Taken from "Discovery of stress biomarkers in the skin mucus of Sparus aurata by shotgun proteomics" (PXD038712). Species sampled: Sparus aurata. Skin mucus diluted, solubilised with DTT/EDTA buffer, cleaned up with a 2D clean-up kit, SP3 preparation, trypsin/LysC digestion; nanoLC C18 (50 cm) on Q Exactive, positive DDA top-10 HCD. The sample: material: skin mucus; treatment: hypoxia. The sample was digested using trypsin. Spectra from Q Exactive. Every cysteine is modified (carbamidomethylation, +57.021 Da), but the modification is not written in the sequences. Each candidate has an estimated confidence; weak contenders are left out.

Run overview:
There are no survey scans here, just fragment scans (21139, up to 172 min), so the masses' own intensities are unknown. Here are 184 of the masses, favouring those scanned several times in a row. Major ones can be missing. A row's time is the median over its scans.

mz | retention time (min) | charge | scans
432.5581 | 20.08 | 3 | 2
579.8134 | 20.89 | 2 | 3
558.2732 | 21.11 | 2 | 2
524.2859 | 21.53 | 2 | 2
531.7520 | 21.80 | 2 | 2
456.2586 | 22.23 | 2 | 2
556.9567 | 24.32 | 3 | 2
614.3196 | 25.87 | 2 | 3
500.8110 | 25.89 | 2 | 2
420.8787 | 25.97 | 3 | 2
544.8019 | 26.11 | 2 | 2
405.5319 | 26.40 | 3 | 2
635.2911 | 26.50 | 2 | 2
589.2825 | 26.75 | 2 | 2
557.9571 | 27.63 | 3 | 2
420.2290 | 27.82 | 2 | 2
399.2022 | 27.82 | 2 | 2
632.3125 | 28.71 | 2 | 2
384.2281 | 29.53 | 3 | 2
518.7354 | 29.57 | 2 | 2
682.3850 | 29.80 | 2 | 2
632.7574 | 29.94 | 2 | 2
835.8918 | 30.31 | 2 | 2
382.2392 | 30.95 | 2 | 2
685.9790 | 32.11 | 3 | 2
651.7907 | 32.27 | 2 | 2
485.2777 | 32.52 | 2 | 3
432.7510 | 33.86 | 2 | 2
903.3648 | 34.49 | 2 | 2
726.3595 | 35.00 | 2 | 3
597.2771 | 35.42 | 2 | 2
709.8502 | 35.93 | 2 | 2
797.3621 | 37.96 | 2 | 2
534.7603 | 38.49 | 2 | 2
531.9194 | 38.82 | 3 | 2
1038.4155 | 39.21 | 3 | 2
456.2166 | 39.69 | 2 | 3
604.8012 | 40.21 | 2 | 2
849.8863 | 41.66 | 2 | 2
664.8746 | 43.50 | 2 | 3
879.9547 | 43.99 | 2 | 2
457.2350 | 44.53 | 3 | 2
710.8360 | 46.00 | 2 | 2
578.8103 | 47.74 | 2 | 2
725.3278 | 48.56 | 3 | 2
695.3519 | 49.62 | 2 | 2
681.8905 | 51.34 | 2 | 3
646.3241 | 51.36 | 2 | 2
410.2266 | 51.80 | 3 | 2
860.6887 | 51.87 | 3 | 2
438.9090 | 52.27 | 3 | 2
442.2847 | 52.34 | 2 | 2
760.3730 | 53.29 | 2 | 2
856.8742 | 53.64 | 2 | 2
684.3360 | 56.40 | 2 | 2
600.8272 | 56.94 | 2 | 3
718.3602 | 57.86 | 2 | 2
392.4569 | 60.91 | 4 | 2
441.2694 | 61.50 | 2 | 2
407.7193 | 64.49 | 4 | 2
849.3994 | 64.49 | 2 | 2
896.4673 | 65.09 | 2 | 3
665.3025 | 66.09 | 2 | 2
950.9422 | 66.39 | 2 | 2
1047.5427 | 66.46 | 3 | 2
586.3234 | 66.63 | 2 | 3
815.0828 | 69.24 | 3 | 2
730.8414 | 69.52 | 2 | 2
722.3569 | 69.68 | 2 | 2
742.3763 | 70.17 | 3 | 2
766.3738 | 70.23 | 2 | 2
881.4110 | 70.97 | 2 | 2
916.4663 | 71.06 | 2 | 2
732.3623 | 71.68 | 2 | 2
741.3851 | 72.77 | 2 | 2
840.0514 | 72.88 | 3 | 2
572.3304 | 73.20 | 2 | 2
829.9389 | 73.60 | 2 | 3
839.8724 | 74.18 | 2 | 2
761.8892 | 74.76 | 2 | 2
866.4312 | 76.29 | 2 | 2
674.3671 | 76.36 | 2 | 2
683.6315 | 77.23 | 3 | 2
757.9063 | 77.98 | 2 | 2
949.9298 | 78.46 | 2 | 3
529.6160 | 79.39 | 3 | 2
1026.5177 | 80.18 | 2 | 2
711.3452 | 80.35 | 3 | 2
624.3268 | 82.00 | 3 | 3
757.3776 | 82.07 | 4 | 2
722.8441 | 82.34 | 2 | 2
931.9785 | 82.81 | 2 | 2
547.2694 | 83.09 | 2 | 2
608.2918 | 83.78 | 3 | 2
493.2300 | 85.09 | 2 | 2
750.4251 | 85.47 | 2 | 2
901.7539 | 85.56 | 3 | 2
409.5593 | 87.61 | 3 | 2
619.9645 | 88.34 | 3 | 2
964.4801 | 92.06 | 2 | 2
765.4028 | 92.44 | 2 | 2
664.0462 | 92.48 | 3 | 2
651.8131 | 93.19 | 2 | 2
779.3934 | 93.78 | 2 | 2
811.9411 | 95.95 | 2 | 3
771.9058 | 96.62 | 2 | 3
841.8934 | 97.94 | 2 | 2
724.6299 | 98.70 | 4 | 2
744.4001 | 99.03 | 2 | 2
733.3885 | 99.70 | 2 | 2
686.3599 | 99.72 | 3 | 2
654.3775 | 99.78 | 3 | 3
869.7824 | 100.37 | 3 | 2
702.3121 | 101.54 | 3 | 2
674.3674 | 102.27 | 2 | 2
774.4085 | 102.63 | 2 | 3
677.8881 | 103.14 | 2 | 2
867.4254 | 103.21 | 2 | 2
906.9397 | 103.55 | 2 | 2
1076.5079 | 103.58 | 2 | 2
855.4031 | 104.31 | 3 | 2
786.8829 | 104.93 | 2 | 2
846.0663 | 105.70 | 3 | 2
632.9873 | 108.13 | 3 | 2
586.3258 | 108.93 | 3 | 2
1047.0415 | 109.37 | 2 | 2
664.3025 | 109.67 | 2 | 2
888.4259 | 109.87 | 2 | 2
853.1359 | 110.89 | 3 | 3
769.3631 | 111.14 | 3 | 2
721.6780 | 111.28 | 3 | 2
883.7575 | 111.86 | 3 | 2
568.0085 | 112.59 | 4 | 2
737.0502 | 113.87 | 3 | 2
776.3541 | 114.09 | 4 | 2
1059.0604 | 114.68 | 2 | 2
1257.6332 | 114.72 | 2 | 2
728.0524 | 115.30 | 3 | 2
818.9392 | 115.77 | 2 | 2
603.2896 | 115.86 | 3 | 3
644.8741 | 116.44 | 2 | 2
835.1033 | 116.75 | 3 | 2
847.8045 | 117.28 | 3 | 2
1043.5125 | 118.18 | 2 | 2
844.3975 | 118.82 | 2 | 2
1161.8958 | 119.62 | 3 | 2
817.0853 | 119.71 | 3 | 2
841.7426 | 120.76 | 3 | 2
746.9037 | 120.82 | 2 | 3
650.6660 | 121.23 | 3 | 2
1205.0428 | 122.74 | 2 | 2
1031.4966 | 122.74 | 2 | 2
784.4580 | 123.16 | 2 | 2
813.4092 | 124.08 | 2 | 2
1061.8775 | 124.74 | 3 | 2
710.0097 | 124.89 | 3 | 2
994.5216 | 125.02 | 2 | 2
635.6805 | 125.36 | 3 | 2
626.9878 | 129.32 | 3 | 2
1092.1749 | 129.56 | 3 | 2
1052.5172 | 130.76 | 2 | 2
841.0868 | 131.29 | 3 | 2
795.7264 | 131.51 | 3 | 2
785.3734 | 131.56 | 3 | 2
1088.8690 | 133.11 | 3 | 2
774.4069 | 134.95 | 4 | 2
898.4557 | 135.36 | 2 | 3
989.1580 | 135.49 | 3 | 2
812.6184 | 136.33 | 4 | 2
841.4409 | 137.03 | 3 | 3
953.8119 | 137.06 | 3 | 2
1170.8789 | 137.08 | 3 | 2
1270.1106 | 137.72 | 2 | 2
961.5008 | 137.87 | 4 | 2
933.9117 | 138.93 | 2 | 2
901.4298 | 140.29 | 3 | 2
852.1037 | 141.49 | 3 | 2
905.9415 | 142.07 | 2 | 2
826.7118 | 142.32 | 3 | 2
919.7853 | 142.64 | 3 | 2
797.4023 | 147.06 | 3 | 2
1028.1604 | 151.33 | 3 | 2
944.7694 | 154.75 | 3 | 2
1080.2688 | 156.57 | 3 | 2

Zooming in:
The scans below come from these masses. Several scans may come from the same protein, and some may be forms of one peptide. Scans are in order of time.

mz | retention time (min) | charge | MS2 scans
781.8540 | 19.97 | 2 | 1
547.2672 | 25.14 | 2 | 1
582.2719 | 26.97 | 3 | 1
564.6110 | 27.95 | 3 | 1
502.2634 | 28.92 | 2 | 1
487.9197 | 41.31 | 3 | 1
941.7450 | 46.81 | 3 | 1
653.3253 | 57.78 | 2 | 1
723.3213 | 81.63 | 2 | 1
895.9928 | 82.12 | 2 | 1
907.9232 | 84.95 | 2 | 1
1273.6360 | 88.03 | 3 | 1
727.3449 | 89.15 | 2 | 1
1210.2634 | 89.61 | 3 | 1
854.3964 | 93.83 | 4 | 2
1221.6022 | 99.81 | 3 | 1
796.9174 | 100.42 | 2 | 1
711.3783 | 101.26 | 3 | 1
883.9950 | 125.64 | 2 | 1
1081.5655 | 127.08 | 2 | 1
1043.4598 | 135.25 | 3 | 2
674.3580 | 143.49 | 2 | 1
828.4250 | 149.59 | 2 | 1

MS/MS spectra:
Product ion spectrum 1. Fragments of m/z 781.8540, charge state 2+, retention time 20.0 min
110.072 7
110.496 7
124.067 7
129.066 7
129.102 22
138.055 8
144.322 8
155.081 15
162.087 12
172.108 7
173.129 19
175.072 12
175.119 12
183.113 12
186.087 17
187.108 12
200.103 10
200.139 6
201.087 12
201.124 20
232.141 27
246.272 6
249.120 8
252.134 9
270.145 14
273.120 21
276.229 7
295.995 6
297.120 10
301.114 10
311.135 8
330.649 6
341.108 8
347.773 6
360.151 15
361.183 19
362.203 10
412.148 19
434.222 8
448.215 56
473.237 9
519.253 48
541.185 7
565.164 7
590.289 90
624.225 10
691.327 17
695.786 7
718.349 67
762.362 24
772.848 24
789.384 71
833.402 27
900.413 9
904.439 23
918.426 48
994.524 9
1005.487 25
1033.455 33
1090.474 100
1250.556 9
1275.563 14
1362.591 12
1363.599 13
Annotation:
| m/z | ion |
|---|---|
| 175.119 | y1+ +R |
| 232.141 | y2+ +G |
| 361.183 | y3+ +E |
| 448.215 | y4+ +S |
| 519.253 | y5+ +A |
| 590.289 | y6+ +A |
| 718.349 | y7+ +Q |
| 789.384 | y8+ +A |
| 918.426 | y9+ +E |
| 1033.455 | y10+ +D |
| 1090.474 | y11+ +G |
| 1275.563 | y13+ +GQ |
| 1362.591 | y14+ +S |
| 201.124 | b2+ +IS |
| 473.237 | b5+ +SGQ |
| 900.413 | y9-H2O+ |
| 183.113 | b2-H2O+ |
| 270.145 | b3-H2O+ |
| 173.129 | a2+ |
| 772.848 | p-H2O++ |
| 172.108 | internal-AQ-CO |
| 175.072 | internal-SS |
| 186.087 | internal-GQ |
| 200.103 | internal-AQ |
| 201.087 | internal-EA |
| 273.120 | internal-SGQ |
| 301.114 | internal-QGD |
| 360.151 | internal-SSGQ |
| 1363.599 | y14+ iso1 |
Candidate sequences:
  ISSGQGDEAQAASEGR | almost certain, 99%

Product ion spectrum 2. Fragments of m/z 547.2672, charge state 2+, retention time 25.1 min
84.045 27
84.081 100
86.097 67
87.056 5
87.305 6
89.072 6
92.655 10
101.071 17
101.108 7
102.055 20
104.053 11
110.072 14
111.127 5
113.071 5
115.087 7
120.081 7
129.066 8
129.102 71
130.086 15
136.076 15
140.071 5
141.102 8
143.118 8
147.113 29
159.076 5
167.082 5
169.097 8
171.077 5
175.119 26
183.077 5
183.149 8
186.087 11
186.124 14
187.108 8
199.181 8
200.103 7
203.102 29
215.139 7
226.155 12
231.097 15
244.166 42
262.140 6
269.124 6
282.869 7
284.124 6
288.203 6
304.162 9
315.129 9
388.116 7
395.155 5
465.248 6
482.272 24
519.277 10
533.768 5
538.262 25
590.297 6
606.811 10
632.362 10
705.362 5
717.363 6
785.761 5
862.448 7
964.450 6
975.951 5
Annotation: none made
Candidate sequences: none found

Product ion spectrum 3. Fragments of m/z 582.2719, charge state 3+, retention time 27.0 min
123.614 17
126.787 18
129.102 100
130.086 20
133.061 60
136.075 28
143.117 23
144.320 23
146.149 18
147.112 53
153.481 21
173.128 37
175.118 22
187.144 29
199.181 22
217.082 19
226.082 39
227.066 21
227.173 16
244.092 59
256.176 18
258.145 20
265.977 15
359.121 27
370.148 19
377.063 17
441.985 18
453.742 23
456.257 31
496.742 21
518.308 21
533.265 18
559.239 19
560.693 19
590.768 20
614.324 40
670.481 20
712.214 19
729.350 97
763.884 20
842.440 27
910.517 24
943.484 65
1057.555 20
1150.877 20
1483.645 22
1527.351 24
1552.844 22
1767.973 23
Annotation:
| m/z | ion |
|---|---|
| 147.112 | y1+ +K |
| 456.257 | y4+ +HAT |
| 614.324 | y6+ +SA |
| 729.350 | y7+ +D |
| 842.440 | y8+ +I |
| 943.484 | y9+ +T |
| 244.092 | b2+ +DQ |
| 129.102 | y1-H2O+ |
| 130.086 | y1-NH3+ |
| 226.082 | b2-H2O+ |
| 227.066 | b2-NH3+ |
| 359.121 | internal-DDQ |
Candidate sequences:
  DQTDDQVTIDSAHATK | highly likely, 90%

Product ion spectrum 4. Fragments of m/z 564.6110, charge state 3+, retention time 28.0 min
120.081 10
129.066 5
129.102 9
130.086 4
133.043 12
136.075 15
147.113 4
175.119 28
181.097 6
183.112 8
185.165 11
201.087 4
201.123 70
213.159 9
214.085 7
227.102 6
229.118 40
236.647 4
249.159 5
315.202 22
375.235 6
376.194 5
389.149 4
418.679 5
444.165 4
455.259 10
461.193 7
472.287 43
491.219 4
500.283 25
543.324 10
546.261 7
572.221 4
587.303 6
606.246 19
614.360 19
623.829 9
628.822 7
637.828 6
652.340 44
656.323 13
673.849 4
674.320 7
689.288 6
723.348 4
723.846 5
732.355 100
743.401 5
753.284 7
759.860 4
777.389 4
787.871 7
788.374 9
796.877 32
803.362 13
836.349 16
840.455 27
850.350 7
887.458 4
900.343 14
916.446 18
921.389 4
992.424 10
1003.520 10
Annotation:
| m/z | ion |
|---|---|
| 175.119 | y1+ +R |
| 375.235 | y3+ +TV |
| 472.287 | y4+ +P |
| 236.647 | y4++ |
| 543.324 | y5+ +A |
| 614.360 | y6+ +A |
| 743.401 | y7+ +E |
| 840.455 | y8+ +P |
| 1003.520 | y9+ +Y |
| 623.829 | y11++ +SR |
| 652.340 | y12++ +G |
| 732.355 | y13++ +C |
| 796.877 | y14++ +E |
| 229.118 | b2+ +VE |
| 389.149 | b3+ +C |
| 455.259 | y4-NH3+ |
| 723.348 | y13-H2O++ |
| 723.846 | y13-NH3++ |
| 787.871 | y14-H2O++ |
| 201.123 | a2+ |
| 201.087 | internal-EA |
| 227.102 | internal-PE |
| 461.193 | internal-CGSR |
| 133.043 | C(cam) immonium |
| 136.075 | Y immonium |
| 788.374 | y14-H2O++ iso1 |
Candidate sequences:
  VECGSRYPEAAPTVR | almost certain, 99%
Probable co-eluting peptide: VLLEQQQDR, charge 2, m/z 564.80; its peaks: b2+ 213.159, y4+ 546.261, y5+ 674.320, y6+ 803.362, y7+ 916.446

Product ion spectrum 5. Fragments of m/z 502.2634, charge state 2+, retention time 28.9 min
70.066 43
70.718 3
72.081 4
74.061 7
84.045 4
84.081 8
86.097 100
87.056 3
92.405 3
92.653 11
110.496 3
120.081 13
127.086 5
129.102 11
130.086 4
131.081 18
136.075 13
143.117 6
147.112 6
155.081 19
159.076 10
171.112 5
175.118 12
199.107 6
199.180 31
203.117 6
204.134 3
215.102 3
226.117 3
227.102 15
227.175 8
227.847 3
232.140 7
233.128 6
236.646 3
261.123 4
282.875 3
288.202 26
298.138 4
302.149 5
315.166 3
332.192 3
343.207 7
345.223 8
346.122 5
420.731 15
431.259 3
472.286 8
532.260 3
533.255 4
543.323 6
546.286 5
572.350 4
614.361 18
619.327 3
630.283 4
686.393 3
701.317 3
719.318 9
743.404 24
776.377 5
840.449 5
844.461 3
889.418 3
Compared with scan 4, the neutral mass is about 688.30 Da lighter. The peaks in common include scan 4's y1+, y4+, y4++, y5+, y6+, y7+ and y8+.
Annotation:
| m/z | ion |
|---|---|
| 175.118 | y1+ +R |
| 472.286 | y4+ +PTV |
| 236.646 | y4++ |
| 543.323 | y5+ +A |
| 614.361 | y6+ +A |
| 743.404 | y7+ +E |
| 840.449 | y8+ +P |
| 420.731 | y8++ |
| 261.123 | b2+ +YP |
| 233.128 | a2+ |
| 298.138 | internal-PEA |
| 70.066 | P immonium |
| 72.081 | V immonium |
| 74.061 | T immonium |
| 84.045 | E-H2O immonium |
| 136.075 | Y immonium |
Candidate sequences:
  YPEAAPTVR | almost certain, 99%

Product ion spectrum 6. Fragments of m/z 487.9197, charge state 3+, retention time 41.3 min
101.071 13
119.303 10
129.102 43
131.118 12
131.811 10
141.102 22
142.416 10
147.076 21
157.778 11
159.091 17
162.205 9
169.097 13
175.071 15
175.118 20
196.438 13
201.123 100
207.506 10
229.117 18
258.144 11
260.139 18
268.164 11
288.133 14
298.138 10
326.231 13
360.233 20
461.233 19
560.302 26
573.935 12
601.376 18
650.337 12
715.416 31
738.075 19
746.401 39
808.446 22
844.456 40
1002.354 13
Annotation:
| m/z | ion |
|---|---|
| 175.118 | y1+ +R |
| 360.233 | y3+ +GK |
| 601.376 | y5+ +LQ |
| 715.416 | y6+ +N |
| 844.456 | y7+ +E |
| 175.071 | b2+ +SS |
| 147.076 | a2+ |
| 258.144 | internal-GVT |
| 101.071 | Q immonium |
| 159.091 | W immonium |
Candidate sequences:
  SSGVTWENLQGKR | almost certain, 99%

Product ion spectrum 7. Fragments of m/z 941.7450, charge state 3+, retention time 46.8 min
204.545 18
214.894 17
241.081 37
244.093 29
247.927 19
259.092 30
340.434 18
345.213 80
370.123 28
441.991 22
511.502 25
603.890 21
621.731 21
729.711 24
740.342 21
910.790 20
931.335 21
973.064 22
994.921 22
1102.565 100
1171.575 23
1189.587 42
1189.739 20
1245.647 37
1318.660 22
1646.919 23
Annotation:
| m/z | ion |
|---|---|
| 345.213 | y3+ +PTK |
| 1102.565 | y10+ |
| 1189.587 | y11+ +S |
| 259.092 | b2+ +EE |
| 1171.575 | y11-H2O+ |
| 241.081 | b2-H2O+ |
| 370.123 | b3-H2O+ |
| 244.093 | internal-NE |
Candidate sequences:
  EEEEQTDETANETQSPTETDTLPTK | about even, 60%

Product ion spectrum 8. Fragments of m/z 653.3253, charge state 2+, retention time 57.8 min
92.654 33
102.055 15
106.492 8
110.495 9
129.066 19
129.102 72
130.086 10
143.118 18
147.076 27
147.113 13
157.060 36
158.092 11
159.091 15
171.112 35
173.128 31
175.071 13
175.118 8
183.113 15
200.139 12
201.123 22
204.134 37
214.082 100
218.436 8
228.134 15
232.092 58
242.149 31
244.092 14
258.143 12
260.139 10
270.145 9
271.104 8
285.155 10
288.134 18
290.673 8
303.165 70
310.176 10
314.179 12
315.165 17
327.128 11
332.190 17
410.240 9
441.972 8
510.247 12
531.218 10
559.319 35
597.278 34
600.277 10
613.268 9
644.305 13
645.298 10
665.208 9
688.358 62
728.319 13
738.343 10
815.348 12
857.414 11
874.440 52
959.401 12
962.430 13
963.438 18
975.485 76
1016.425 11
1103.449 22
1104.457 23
Relative to scan 6, the neutral mass is about 156.10 Da lighter. The peaks in common include scan 6's b2+. Shifted by that mass: scan 6's y3+ to 204.134 (y2+ here), y6+ to 559.319 (y5+ here), y7+ to 688.358 (y6+ here).
Annotation:
| m/z | ion |
|---|---|
| 147.113 | y1+ +K |
| 204.134 | y2+ +G |
| 332.190 | y3+ +Q |
| 559.319 | y5+ +NL |
| 688.358 | y6+ +E |
| 874.440 | y7+ +W |
| 975.485 | y8+ +T |
| 175.071 | b2+ +SS |
| 232.092 | b3+ +G |
| 129.102 | y1-H2O+ |
| 130.086 | y1-NH3+ |
| 314.179 | y3-H2O+ |
| 315.165 | y3-NH3+ |
| 857.414 | y7-NH3+ |
| 157.060 | b2-H2O+ |
| 214.082 | b3-H2O+ |
| 600.277 | b6-H2O+ |
| 147.076 | a2+ |
| 173.128 | internal-VT-CO |
| 183.113 | internal-VT-H2O |
| 200.139 | internal-NL-CO |
| 201.123 | internal-VT |
| 228.134 | internal-NL |
| 242.149 | internal-LQ |
| 244.092 | internal-EN |
| 258.143 | internal-GVT |
| 260.139 | internal-TW-CO |
| 288.134 | internal-TW |
| 531.218 | internal-TWEN |
| 102.055 | E immonium |
| 159.091 | W immonium |
Candidate sequences:
  SSGVTWENLQGK | almost certain, 99%

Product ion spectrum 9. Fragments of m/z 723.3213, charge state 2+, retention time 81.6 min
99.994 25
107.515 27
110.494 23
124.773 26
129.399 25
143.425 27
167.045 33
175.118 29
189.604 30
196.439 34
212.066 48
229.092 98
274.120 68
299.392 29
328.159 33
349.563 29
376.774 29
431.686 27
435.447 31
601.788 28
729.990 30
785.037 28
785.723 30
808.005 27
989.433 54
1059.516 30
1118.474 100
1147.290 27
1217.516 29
Annotation:
| m/z | ion |
|---|---|
| 175.118 | y1+ +R |
| 989.433 | y7+ |
| 1118.474 | y8+ +E |
| 229.092 | b2+ +NN |
| 328.159 | b3+ +V |
| 212.066 | b2-NH3+ |
Candidate sequences:
  NNVEEYVYEMR | highly likely, 90%

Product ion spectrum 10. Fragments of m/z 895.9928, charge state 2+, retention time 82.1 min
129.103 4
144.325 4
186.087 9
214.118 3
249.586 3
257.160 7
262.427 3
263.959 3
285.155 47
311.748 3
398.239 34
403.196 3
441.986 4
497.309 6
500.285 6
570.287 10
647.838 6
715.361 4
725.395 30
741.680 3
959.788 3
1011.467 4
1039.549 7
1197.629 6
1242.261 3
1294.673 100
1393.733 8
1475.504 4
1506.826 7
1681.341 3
Annotation:
| m/z | ion |
|---|---|
| 500.285 | y4+ |
| 725.395 | y7+ +PGA |
| 1039.549 | y11+ |
| 1197.629 | y13+ +SA |
| 1294.673 | y14+ +P |
| 647.838 | y14++ |
| 1393.733 | y15+ +V |
| 1506.826 | y16+ +L |
| 186.087 | b2+ +NA |
| 285.155 | b3+ +V |
| 398.239 | b4+ +L |
| 497.309 | b5+ +V |
| 257.160 | a3+ |
Candidate sequences:
  NAVLVPSAGSGIPGAPVER | highly likely, 90%

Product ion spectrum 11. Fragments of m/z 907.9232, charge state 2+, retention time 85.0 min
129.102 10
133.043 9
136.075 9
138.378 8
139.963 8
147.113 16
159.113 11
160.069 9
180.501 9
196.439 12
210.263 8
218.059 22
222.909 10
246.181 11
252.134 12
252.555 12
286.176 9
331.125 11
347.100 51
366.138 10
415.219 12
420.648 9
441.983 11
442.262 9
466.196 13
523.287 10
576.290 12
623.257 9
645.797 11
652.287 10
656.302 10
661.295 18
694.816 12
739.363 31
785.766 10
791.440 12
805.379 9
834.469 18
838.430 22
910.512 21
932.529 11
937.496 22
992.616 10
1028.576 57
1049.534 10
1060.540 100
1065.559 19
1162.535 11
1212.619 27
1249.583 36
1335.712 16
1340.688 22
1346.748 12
Annotation:
| m/z | ion |
|---|---|
| 147.113 | y1+ +K |
| 246.181 | y2+ +V |
| 523.287 | y4+ +NY |
| 739.363 | y6+ +TD |
| 838.430 | y7+ +V |
| 937.496 | y8+ +V |
| 1065.559 | y9+ +Q |
| 1212.619 | y10+ +F |
| 1340.688 | y12+ +GA |
| 218.059 | b2+ +CG |
| 347.100 | b3+ +E |
| 129.102 | y1-H2O+ |
| 133.043 | a1+ |
| 331.125 | internal-TDN |
| 415.219 | internal-VVTD |
| 136.075 | Y immonium |
Candidate sequences:
  CGEQGAFQVVTDNYVK | almost certain, 99%

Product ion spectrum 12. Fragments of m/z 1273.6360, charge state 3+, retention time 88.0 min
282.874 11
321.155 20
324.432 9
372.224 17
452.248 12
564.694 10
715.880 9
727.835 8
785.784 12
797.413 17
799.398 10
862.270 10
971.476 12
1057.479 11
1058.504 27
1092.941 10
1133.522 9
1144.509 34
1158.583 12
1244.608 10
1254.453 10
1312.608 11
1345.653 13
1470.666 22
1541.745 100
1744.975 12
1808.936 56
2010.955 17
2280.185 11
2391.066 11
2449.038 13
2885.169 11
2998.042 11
Annotation:
| m/z | ion |
|---|---|
| 372.224 | y3+ +PQK |
| 797.413 | y7+ |
| 971.476 | y9+ +SS |
| 1058.504 | y10+ +S |
| 1244.608 | y12+ +SV |
| 1345.653 | y13+ +T |
| 1808.936 | y18+ |
| 799.398 | b7+ |
| 1057.479 | b9+ +EE |
| 1144.509 | b10+ +S |
| 1312.608 | b12+ +PA |
| 1470.666 | b14+ +SA |
| 2010.955 | b20+ |
Candidate sequences:
  RVEIADDEESPASAAPASTLPAVPVTSVSSSPQAEPQK | highly likely, 90%

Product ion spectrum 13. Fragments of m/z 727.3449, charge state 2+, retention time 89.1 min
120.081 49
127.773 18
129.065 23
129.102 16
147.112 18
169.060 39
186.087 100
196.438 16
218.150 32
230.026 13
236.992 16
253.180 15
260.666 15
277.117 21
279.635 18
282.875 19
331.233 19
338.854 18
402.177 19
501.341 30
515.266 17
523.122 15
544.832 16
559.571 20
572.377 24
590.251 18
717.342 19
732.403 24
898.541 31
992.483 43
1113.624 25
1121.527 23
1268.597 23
Annotation:
| m/z | ion |
|---|---|
| 147.112 | y1+ +K |
| 218.150 | y2+ +A |
| 331.233 | y3+ +L |
| 501.341 | y5+ +GL |
| 572.377 | y6+ +A |
| 732.403 | y7+ +C |
| 992.483 | y9+ +EM |
| 1121.527 | y10+ +E |
| 1268.597 | y11+ +F |
| 186.087 | b2+ +GQ |
| 129.102 | y1-H2O+ |
| 169.060 | b2-NH3+ |
| 129.065 | internal-AG |
| 277.117 | internal-FE |
| 402.177 | internal-CAGL |
| 120.081 | F immonium |
Candidate sequences:
  GQFEEMCAGLLAK | almost certain, 99%

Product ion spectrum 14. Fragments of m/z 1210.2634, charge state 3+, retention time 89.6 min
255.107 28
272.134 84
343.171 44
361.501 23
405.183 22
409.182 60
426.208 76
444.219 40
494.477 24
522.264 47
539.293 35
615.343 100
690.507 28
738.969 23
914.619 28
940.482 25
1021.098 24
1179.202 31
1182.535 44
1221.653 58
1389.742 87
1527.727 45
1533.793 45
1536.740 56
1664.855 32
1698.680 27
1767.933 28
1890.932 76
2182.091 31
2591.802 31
Annotation:
| m/z | ion |
|---|---|
| 615.343 | y6+ |
| 940.482 | y9+ +TSH |
| 1221.653 | y12+ +PAI |
| 1389.742 | y14+ +PA |
| 1533.793 | y16+ +GS |
| 1890.932 | y19+ +PEM |
| 1536.740 | y30++ |
| 272.134 | b2+ +NR[Deamidated] |
| 343.171 | b3+ +A |
| 444.219 | b4+ +T |
| 1527.727 | y30-H2O++ |
| 255.107 | b2-NH3+ |
| 426.208 | b4-H2O+ |
| 539.293 | b5-H2O+ |
Candidate sequences:
  NR[Deamidated]ATLPQYASSASVYQPEMGSPAPAITSHPGVTNK | highly likely, 90%

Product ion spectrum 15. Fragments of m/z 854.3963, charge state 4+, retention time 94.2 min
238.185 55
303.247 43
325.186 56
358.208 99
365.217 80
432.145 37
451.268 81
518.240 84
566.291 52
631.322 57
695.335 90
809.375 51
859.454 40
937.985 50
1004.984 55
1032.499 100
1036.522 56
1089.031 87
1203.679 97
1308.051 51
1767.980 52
Annotation:
| m/z | ion |
|---|---|
| 358.208 | y3+ +PNK |
| 518.240 | y4+ +C |
| 631.322 | y5+ +I |
| 1036.522 | y8+ +YQ[Deamidated]L |
| 1004.984 | y17++ |
| 1089.031 | y19++ +PA |
| 451.268 | b4+ |
| 566.291 | b5+ +D |
| 695.335 | b6+ +E |
| 809.375 | b7+ +N |
Candidate sequences:
  HTIVDENSNGNGPAWASGVNKDDYQ[Deamidated]LICPNK | about even, 50%
  HTIVDENSNGNGPAWASGVN[Deamidated]KDDYQLICPNK | less likely, 20%
  HTIVDENSN[Deamidated]GNGPAWASGVNKDDYQLICPNK | less likely, 10%
  HTIVDENSNGN[Deamidated]GPAWASGVNKDDYQLICPNK | less likely, 5%
The site of the modification is ambiguous.

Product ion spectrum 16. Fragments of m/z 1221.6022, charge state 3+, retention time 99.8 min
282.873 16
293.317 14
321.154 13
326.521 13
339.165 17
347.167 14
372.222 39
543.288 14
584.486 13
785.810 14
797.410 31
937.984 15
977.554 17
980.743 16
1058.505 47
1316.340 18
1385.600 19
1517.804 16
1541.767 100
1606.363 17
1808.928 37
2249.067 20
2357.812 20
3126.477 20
Relative to scan 12, this peptide measures about 156.10 Da lighter. Recurring here: scan 12's y3+, y7+, y10+ and y18+.
Annotation:
| m/z | ion |
|---|---|
| 372.222 | y3+ +PQK |
| 797.410 | y7+ |
| 1058.505 | y10+ +SSS |
| 1541.767 | y15+ |
| 1808.928 | y18+ +PAV |
| 1385.600 | b14+ |
Candidate sequences:
  VEIADDEESPASAAPASTLPAVPVTSVSSSPQAEPQK | about even, 60%

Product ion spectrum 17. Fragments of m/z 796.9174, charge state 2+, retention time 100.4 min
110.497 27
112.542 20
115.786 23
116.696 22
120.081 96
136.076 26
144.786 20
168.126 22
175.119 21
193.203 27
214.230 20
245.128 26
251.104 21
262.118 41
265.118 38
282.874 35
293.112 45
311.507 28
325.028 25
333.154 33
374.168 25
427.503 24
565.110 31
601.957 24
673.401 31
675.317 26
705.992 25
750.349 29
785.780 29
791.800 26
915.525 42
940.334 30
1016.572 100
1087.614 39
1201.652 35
Annotation:
| m/z | ion |
|---|---|
| 175.119 | y1+ +R |
| 673.401 | y6+ |
| 915.525 | y8+ +EL |
| 1016.572 | y9+ +T |
| 1087.614 | y10+ +A |
| 1201.652 | y11+ +N |
| 293.112 | b2+ +EY |
| 374.168 | b3-H2O+ |
| 265.118 | a2+ |
| 136.076 | Y immonium |
Candidate sequences:
  EYVNATELSLLNAR | almost certain, 99%

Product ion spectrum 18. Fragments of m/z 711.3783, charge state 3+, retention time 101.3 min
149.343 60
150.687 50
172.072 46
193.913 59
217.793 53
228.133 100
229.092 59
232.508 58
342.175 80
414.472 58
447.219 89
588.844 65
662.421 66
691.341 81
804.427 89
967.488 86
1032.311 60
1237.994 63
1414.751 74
Annotation:
| m/z | ion |
|---|---|
| 691.341 | y6+ |
| 804.427 | y7+ +L |
| 228.133 | b2+ +LN |
| 342.175 | b3+ +N |
Candidate sequences:
  LNNIIDEM[Oxidation]KQILTPM[Oxidation]AQK | about even, 60%

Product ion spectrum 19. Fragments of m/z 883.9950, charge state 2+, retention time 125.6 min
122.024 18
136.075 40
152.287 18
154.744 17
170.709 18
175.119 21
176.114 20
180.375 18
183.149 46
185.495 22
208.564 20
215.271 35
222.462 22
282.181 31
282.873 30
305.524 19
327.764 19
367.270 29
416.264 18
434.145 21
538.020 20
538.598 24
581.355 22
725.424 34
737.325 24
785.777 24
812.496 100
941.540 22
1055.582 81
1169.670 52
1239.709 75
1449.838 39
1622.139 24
Annotation:
| m/z | ion |
|---|---|
| 175.119 | y1+ +R |
| 416.264 | y3+ +LQ |
| 812.496 | y7+ |
| 941.540 | y8+ +E |
| 1055.582 | y9+ +N |
| 1239.709 | y11+ +AL |
| 1449.838 | y13+ +PI |
| 725.424 | y13++ |
| 282.181 | internal-PIA |
Candidate sequences:
  VSMPIALNEPVSLLQR | highly likely, 90%

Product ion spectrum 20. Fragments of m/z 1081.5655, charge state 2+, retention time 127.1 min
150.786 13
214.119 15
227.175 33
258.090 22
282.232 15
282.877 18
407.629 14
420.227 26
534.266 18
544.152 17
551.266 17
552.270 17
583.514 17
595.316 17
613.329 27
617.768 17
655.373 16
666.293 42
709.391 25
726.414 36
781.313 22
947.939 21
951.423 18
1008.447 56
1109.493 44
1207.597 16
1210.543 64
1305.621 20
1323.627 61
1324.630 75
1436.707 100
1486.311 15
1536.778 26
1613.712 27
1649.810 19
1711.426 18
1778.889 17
Annotation:
| m/z | ion |
|---|---|
| 420.227 | y3+ +CLK |
| 551.266 | y4+ +M |
| 666.293 | y5+ +D |
| 781.313 | y6+ +D |
| 951.423 | y8+ +GI |
| 1008.447 | y9+ +G |
| 1109.493 | y10+ +T |
| 1210.543 | y11+ +T |
| 1323.627 | y12+ +L |
| 1436.707 | y13+ +L |
| 1649.810 | y15+ +NV |
| 227.175 | b2+ +IL |
| 726.414 | b8+ |
| 1305.621 | y12-H2O+ |
| 709.391 | b8-NH3+ |
| 214.119 | internal-NV |
| 1324.630 | y12+ iso1 |
Candidate sequences:
  ILASGANVLLTTGGIDDMCLK | almost certain, 99%

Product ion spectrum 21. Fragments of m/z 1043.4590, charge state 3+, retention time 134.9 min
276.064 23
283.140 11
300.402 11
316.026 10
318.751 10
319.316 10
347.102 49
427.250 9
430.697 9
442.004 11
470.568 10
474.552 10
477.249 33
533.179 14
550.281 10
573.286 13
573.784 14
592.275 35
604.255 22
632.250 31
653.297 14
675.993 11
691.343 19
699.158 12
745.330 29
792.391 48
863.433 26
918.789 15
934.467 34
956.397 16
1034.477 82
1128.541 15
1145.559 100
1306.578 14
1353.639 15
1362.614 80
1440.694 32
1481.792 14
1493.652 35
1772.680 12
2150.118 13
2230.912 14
Annotation:
| m/z | ion |
|---|---|
| 477.249 | y4+ |
| 592.275 | y5+ +D |
| 691.343 | y6+ +V |
| 792.391 | y7+ +T |
| 863.433 | y8+ +A |
| 934.467 | y9+ +A |
| 1145.559 | y11+ +PN |
| 573.286 | y11++ |
| 653.297 | y12++ +C |
| 1362.614 | y13+ +G |
| 1493.652 | y14+ +M |
| 276.064 | b2+ +CD |
| 347.102 | b3+ +A |
| 533.179 | b4+ +W |
| 632.250 | b5+ +V |
| 745.330 | b6+ +I |
| 1128.541 | y11-NH3+ |
| 604.255 | a5+ |
| 283.140 | internal-PNA |
| 573.784 | y11++ iso1 |
Candidate sequences:
  CDAWVINSMTESGAIMGCPNAATVDGCLK | almost certain, 99%

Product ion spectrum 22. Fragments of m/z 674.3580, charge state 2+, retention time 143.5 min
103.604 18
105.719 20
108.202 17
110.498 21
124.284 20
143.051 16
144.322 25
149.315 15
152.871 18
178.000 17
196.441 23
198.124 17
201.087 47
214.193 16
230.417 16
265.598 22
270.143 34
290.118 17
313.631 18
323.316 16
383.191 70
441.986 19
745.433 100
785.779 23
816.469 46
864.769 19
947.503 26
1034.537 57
Annotation:
| m/z | ion |
|---|---|
| 745.433 | y6+ |
| 816.469 | y7+ +A |
| 947.503 | y8+ +M |
| 1034.537 | y9+ +S |
| 201.087 | b2+ +[Acetyl]-AS |
| 383.191 | b4-H2O+ |
Candidate sequences:
  [Acetyl]-ASLSMAPVNIFR | highly likely, 90%

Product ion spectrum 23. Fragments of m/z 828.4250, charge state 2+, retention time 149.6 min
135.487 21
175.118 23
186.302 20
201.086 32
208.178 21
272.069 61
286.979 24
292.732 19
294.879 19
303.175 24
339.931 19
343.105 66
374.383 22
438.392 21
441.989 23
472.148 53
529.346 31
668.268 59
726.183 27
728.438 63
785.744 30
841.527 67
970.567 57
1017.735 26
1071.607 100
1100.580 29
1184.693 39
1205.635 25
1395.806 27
Annotation:
| m/z | ion |
|---|---|
| 175.118 | y1+ +R |
| 303.175 | y2+ +Q |
| 529.346 | y4+ +LI |
| 728.438 | y6+ +AQ |
| 841.527 | y7+ +L |
| 970.567 | y8+ +E |
| 1071.607 | y9+ +T |
| 1184.693 | y10+ +L |
| 272.069 | b2+ +CQ[Ammonia-loss] |
| 343.105 | b3+ +A |
| 472.148 | b4+ +E |
| 668.268 | b6-H2O+ |
| 201.086 | internal-AE |
Candidate sequences:
  CQ[Ammonia-loss]AELTELAQLIQR | more likely than not, 75%

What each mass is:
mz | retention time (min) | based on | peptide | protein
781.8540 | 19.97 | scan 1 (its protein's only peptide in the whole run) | ISSGQGDEAQAASEGR | MIER1 (rests on one peptide)
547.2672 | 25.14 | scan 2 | unassigned | -
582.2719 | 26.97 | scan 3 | DQTDDQVTIDSAHATK | IDH2
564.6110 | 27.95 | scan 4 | VECGSRYPEAAPTVR | UBE2V2
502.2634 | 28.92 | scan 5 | YPEAAPTVR | UBE2V2
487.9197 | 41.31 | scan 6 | SSGVTWENLQGKR | Serotransferrin (F2YLA1)
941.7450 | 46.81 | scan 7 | EEEEQTDETANETQSPTETDTLPTK (uncertain) | znf185, if the peptide is right
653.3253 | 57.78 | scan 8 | SSGVTWENLQGK | Serotransferrin (F2YLA1)
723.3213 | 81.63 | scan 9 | NNVEEYVYEMR | HSPA4
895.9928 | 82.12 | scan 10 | NAVLVPSAGSGIPGAPVER | KIF13B
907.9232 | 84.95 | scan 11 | CGEQGAFQVVTDNYVK | IARS1
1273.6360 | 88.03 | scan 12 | RVEIADDEESPASAAPASTLPAVPVTSVSSSPQAEPQK | znf185
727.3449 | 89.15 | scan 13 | GQFEEMCAGLLAK | HSPA4
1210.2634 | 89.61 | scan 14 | NR[Deamidated]ATLPQYASSASVYQPEMGSPAPAITSHPGVTNK | Oxysterol-binding protein (A0A671TYZ2)
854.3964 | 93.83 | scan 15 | HTIVDENSNGNGPAWASGVNKDDYQ[Deamidated]LICPNK (site uncertain) | Serotransferrin (F2YLA1)
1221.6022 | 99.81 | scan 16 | VEIADDEESPASAAPASTLPAVPVTSVSSSPQAEPQK (uncertain) | znf185, if the peptide is right
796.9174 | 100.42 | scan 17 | EYVNATELSLLNAR | znf185
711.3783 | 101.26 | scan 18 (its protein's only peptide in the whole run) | LNNIIDEM[Oxidation]KQILTPM[Oxidation]AQK (uncertain) | PUM3, if the peptide is right (rests on one peptide)
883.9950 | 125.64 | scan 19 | VSMPIALNEPVSLLQR | Oxysterol-binding protein (A0A671TYZ2)
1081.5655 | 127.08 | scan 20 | ILASGANVLLTTGGIDDMCLK | TCP1
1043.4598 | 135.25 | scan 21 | CDAWVINSMTESGAIMGCPNAATVDGCLK | Serotransferrin (F2YLA1)
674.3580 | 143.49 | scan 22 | [Acetyl]-ASLSMAPVNIFR | CCT2
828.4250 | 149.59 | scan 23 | CQ[Ammonia-loss]AELTELAQLIQR (uncertain) | Oxysterol-binding protein (A0A671TYZ2), if the peptide is right

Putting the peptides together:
- Scans 4 and 5: 2 peptides of Ubiquitin-conjugating enzyme E2 variant 2 (UBE2V2, A0A671UKY6). These scans cover residues 71-85 of its 149 residues.
- Scans 6, 8, 15 and 21: 4 peptides of Serotransferrin (Tf, F2YLA1). These scans cover residues 353-381, 438-450 and 543-573 of its 691 residues.
- Scans 9 and 13: 2 peptides of Heat shock protein 4a (HSPA4, A0A671TS23). These scans cover residues 304-316 and 617-627 of its 837 residues.
- Scans 12 and 17: 2 peptides of Zinc finger protein 185 with LIM domain (znf185, A0A671VRK1). These scans cover residues 187-224 and 1032-1045 of its 1139 residues. Scans 7 and 16 may belong here too.
- Scans 14 and 19: 2 peptides of Oxysterol-binding protein (LOC115575913, A0A671TYZ2). These scans cover residues 213-247 and 546-561 of its 896 residues. Scan 23 may belong here too.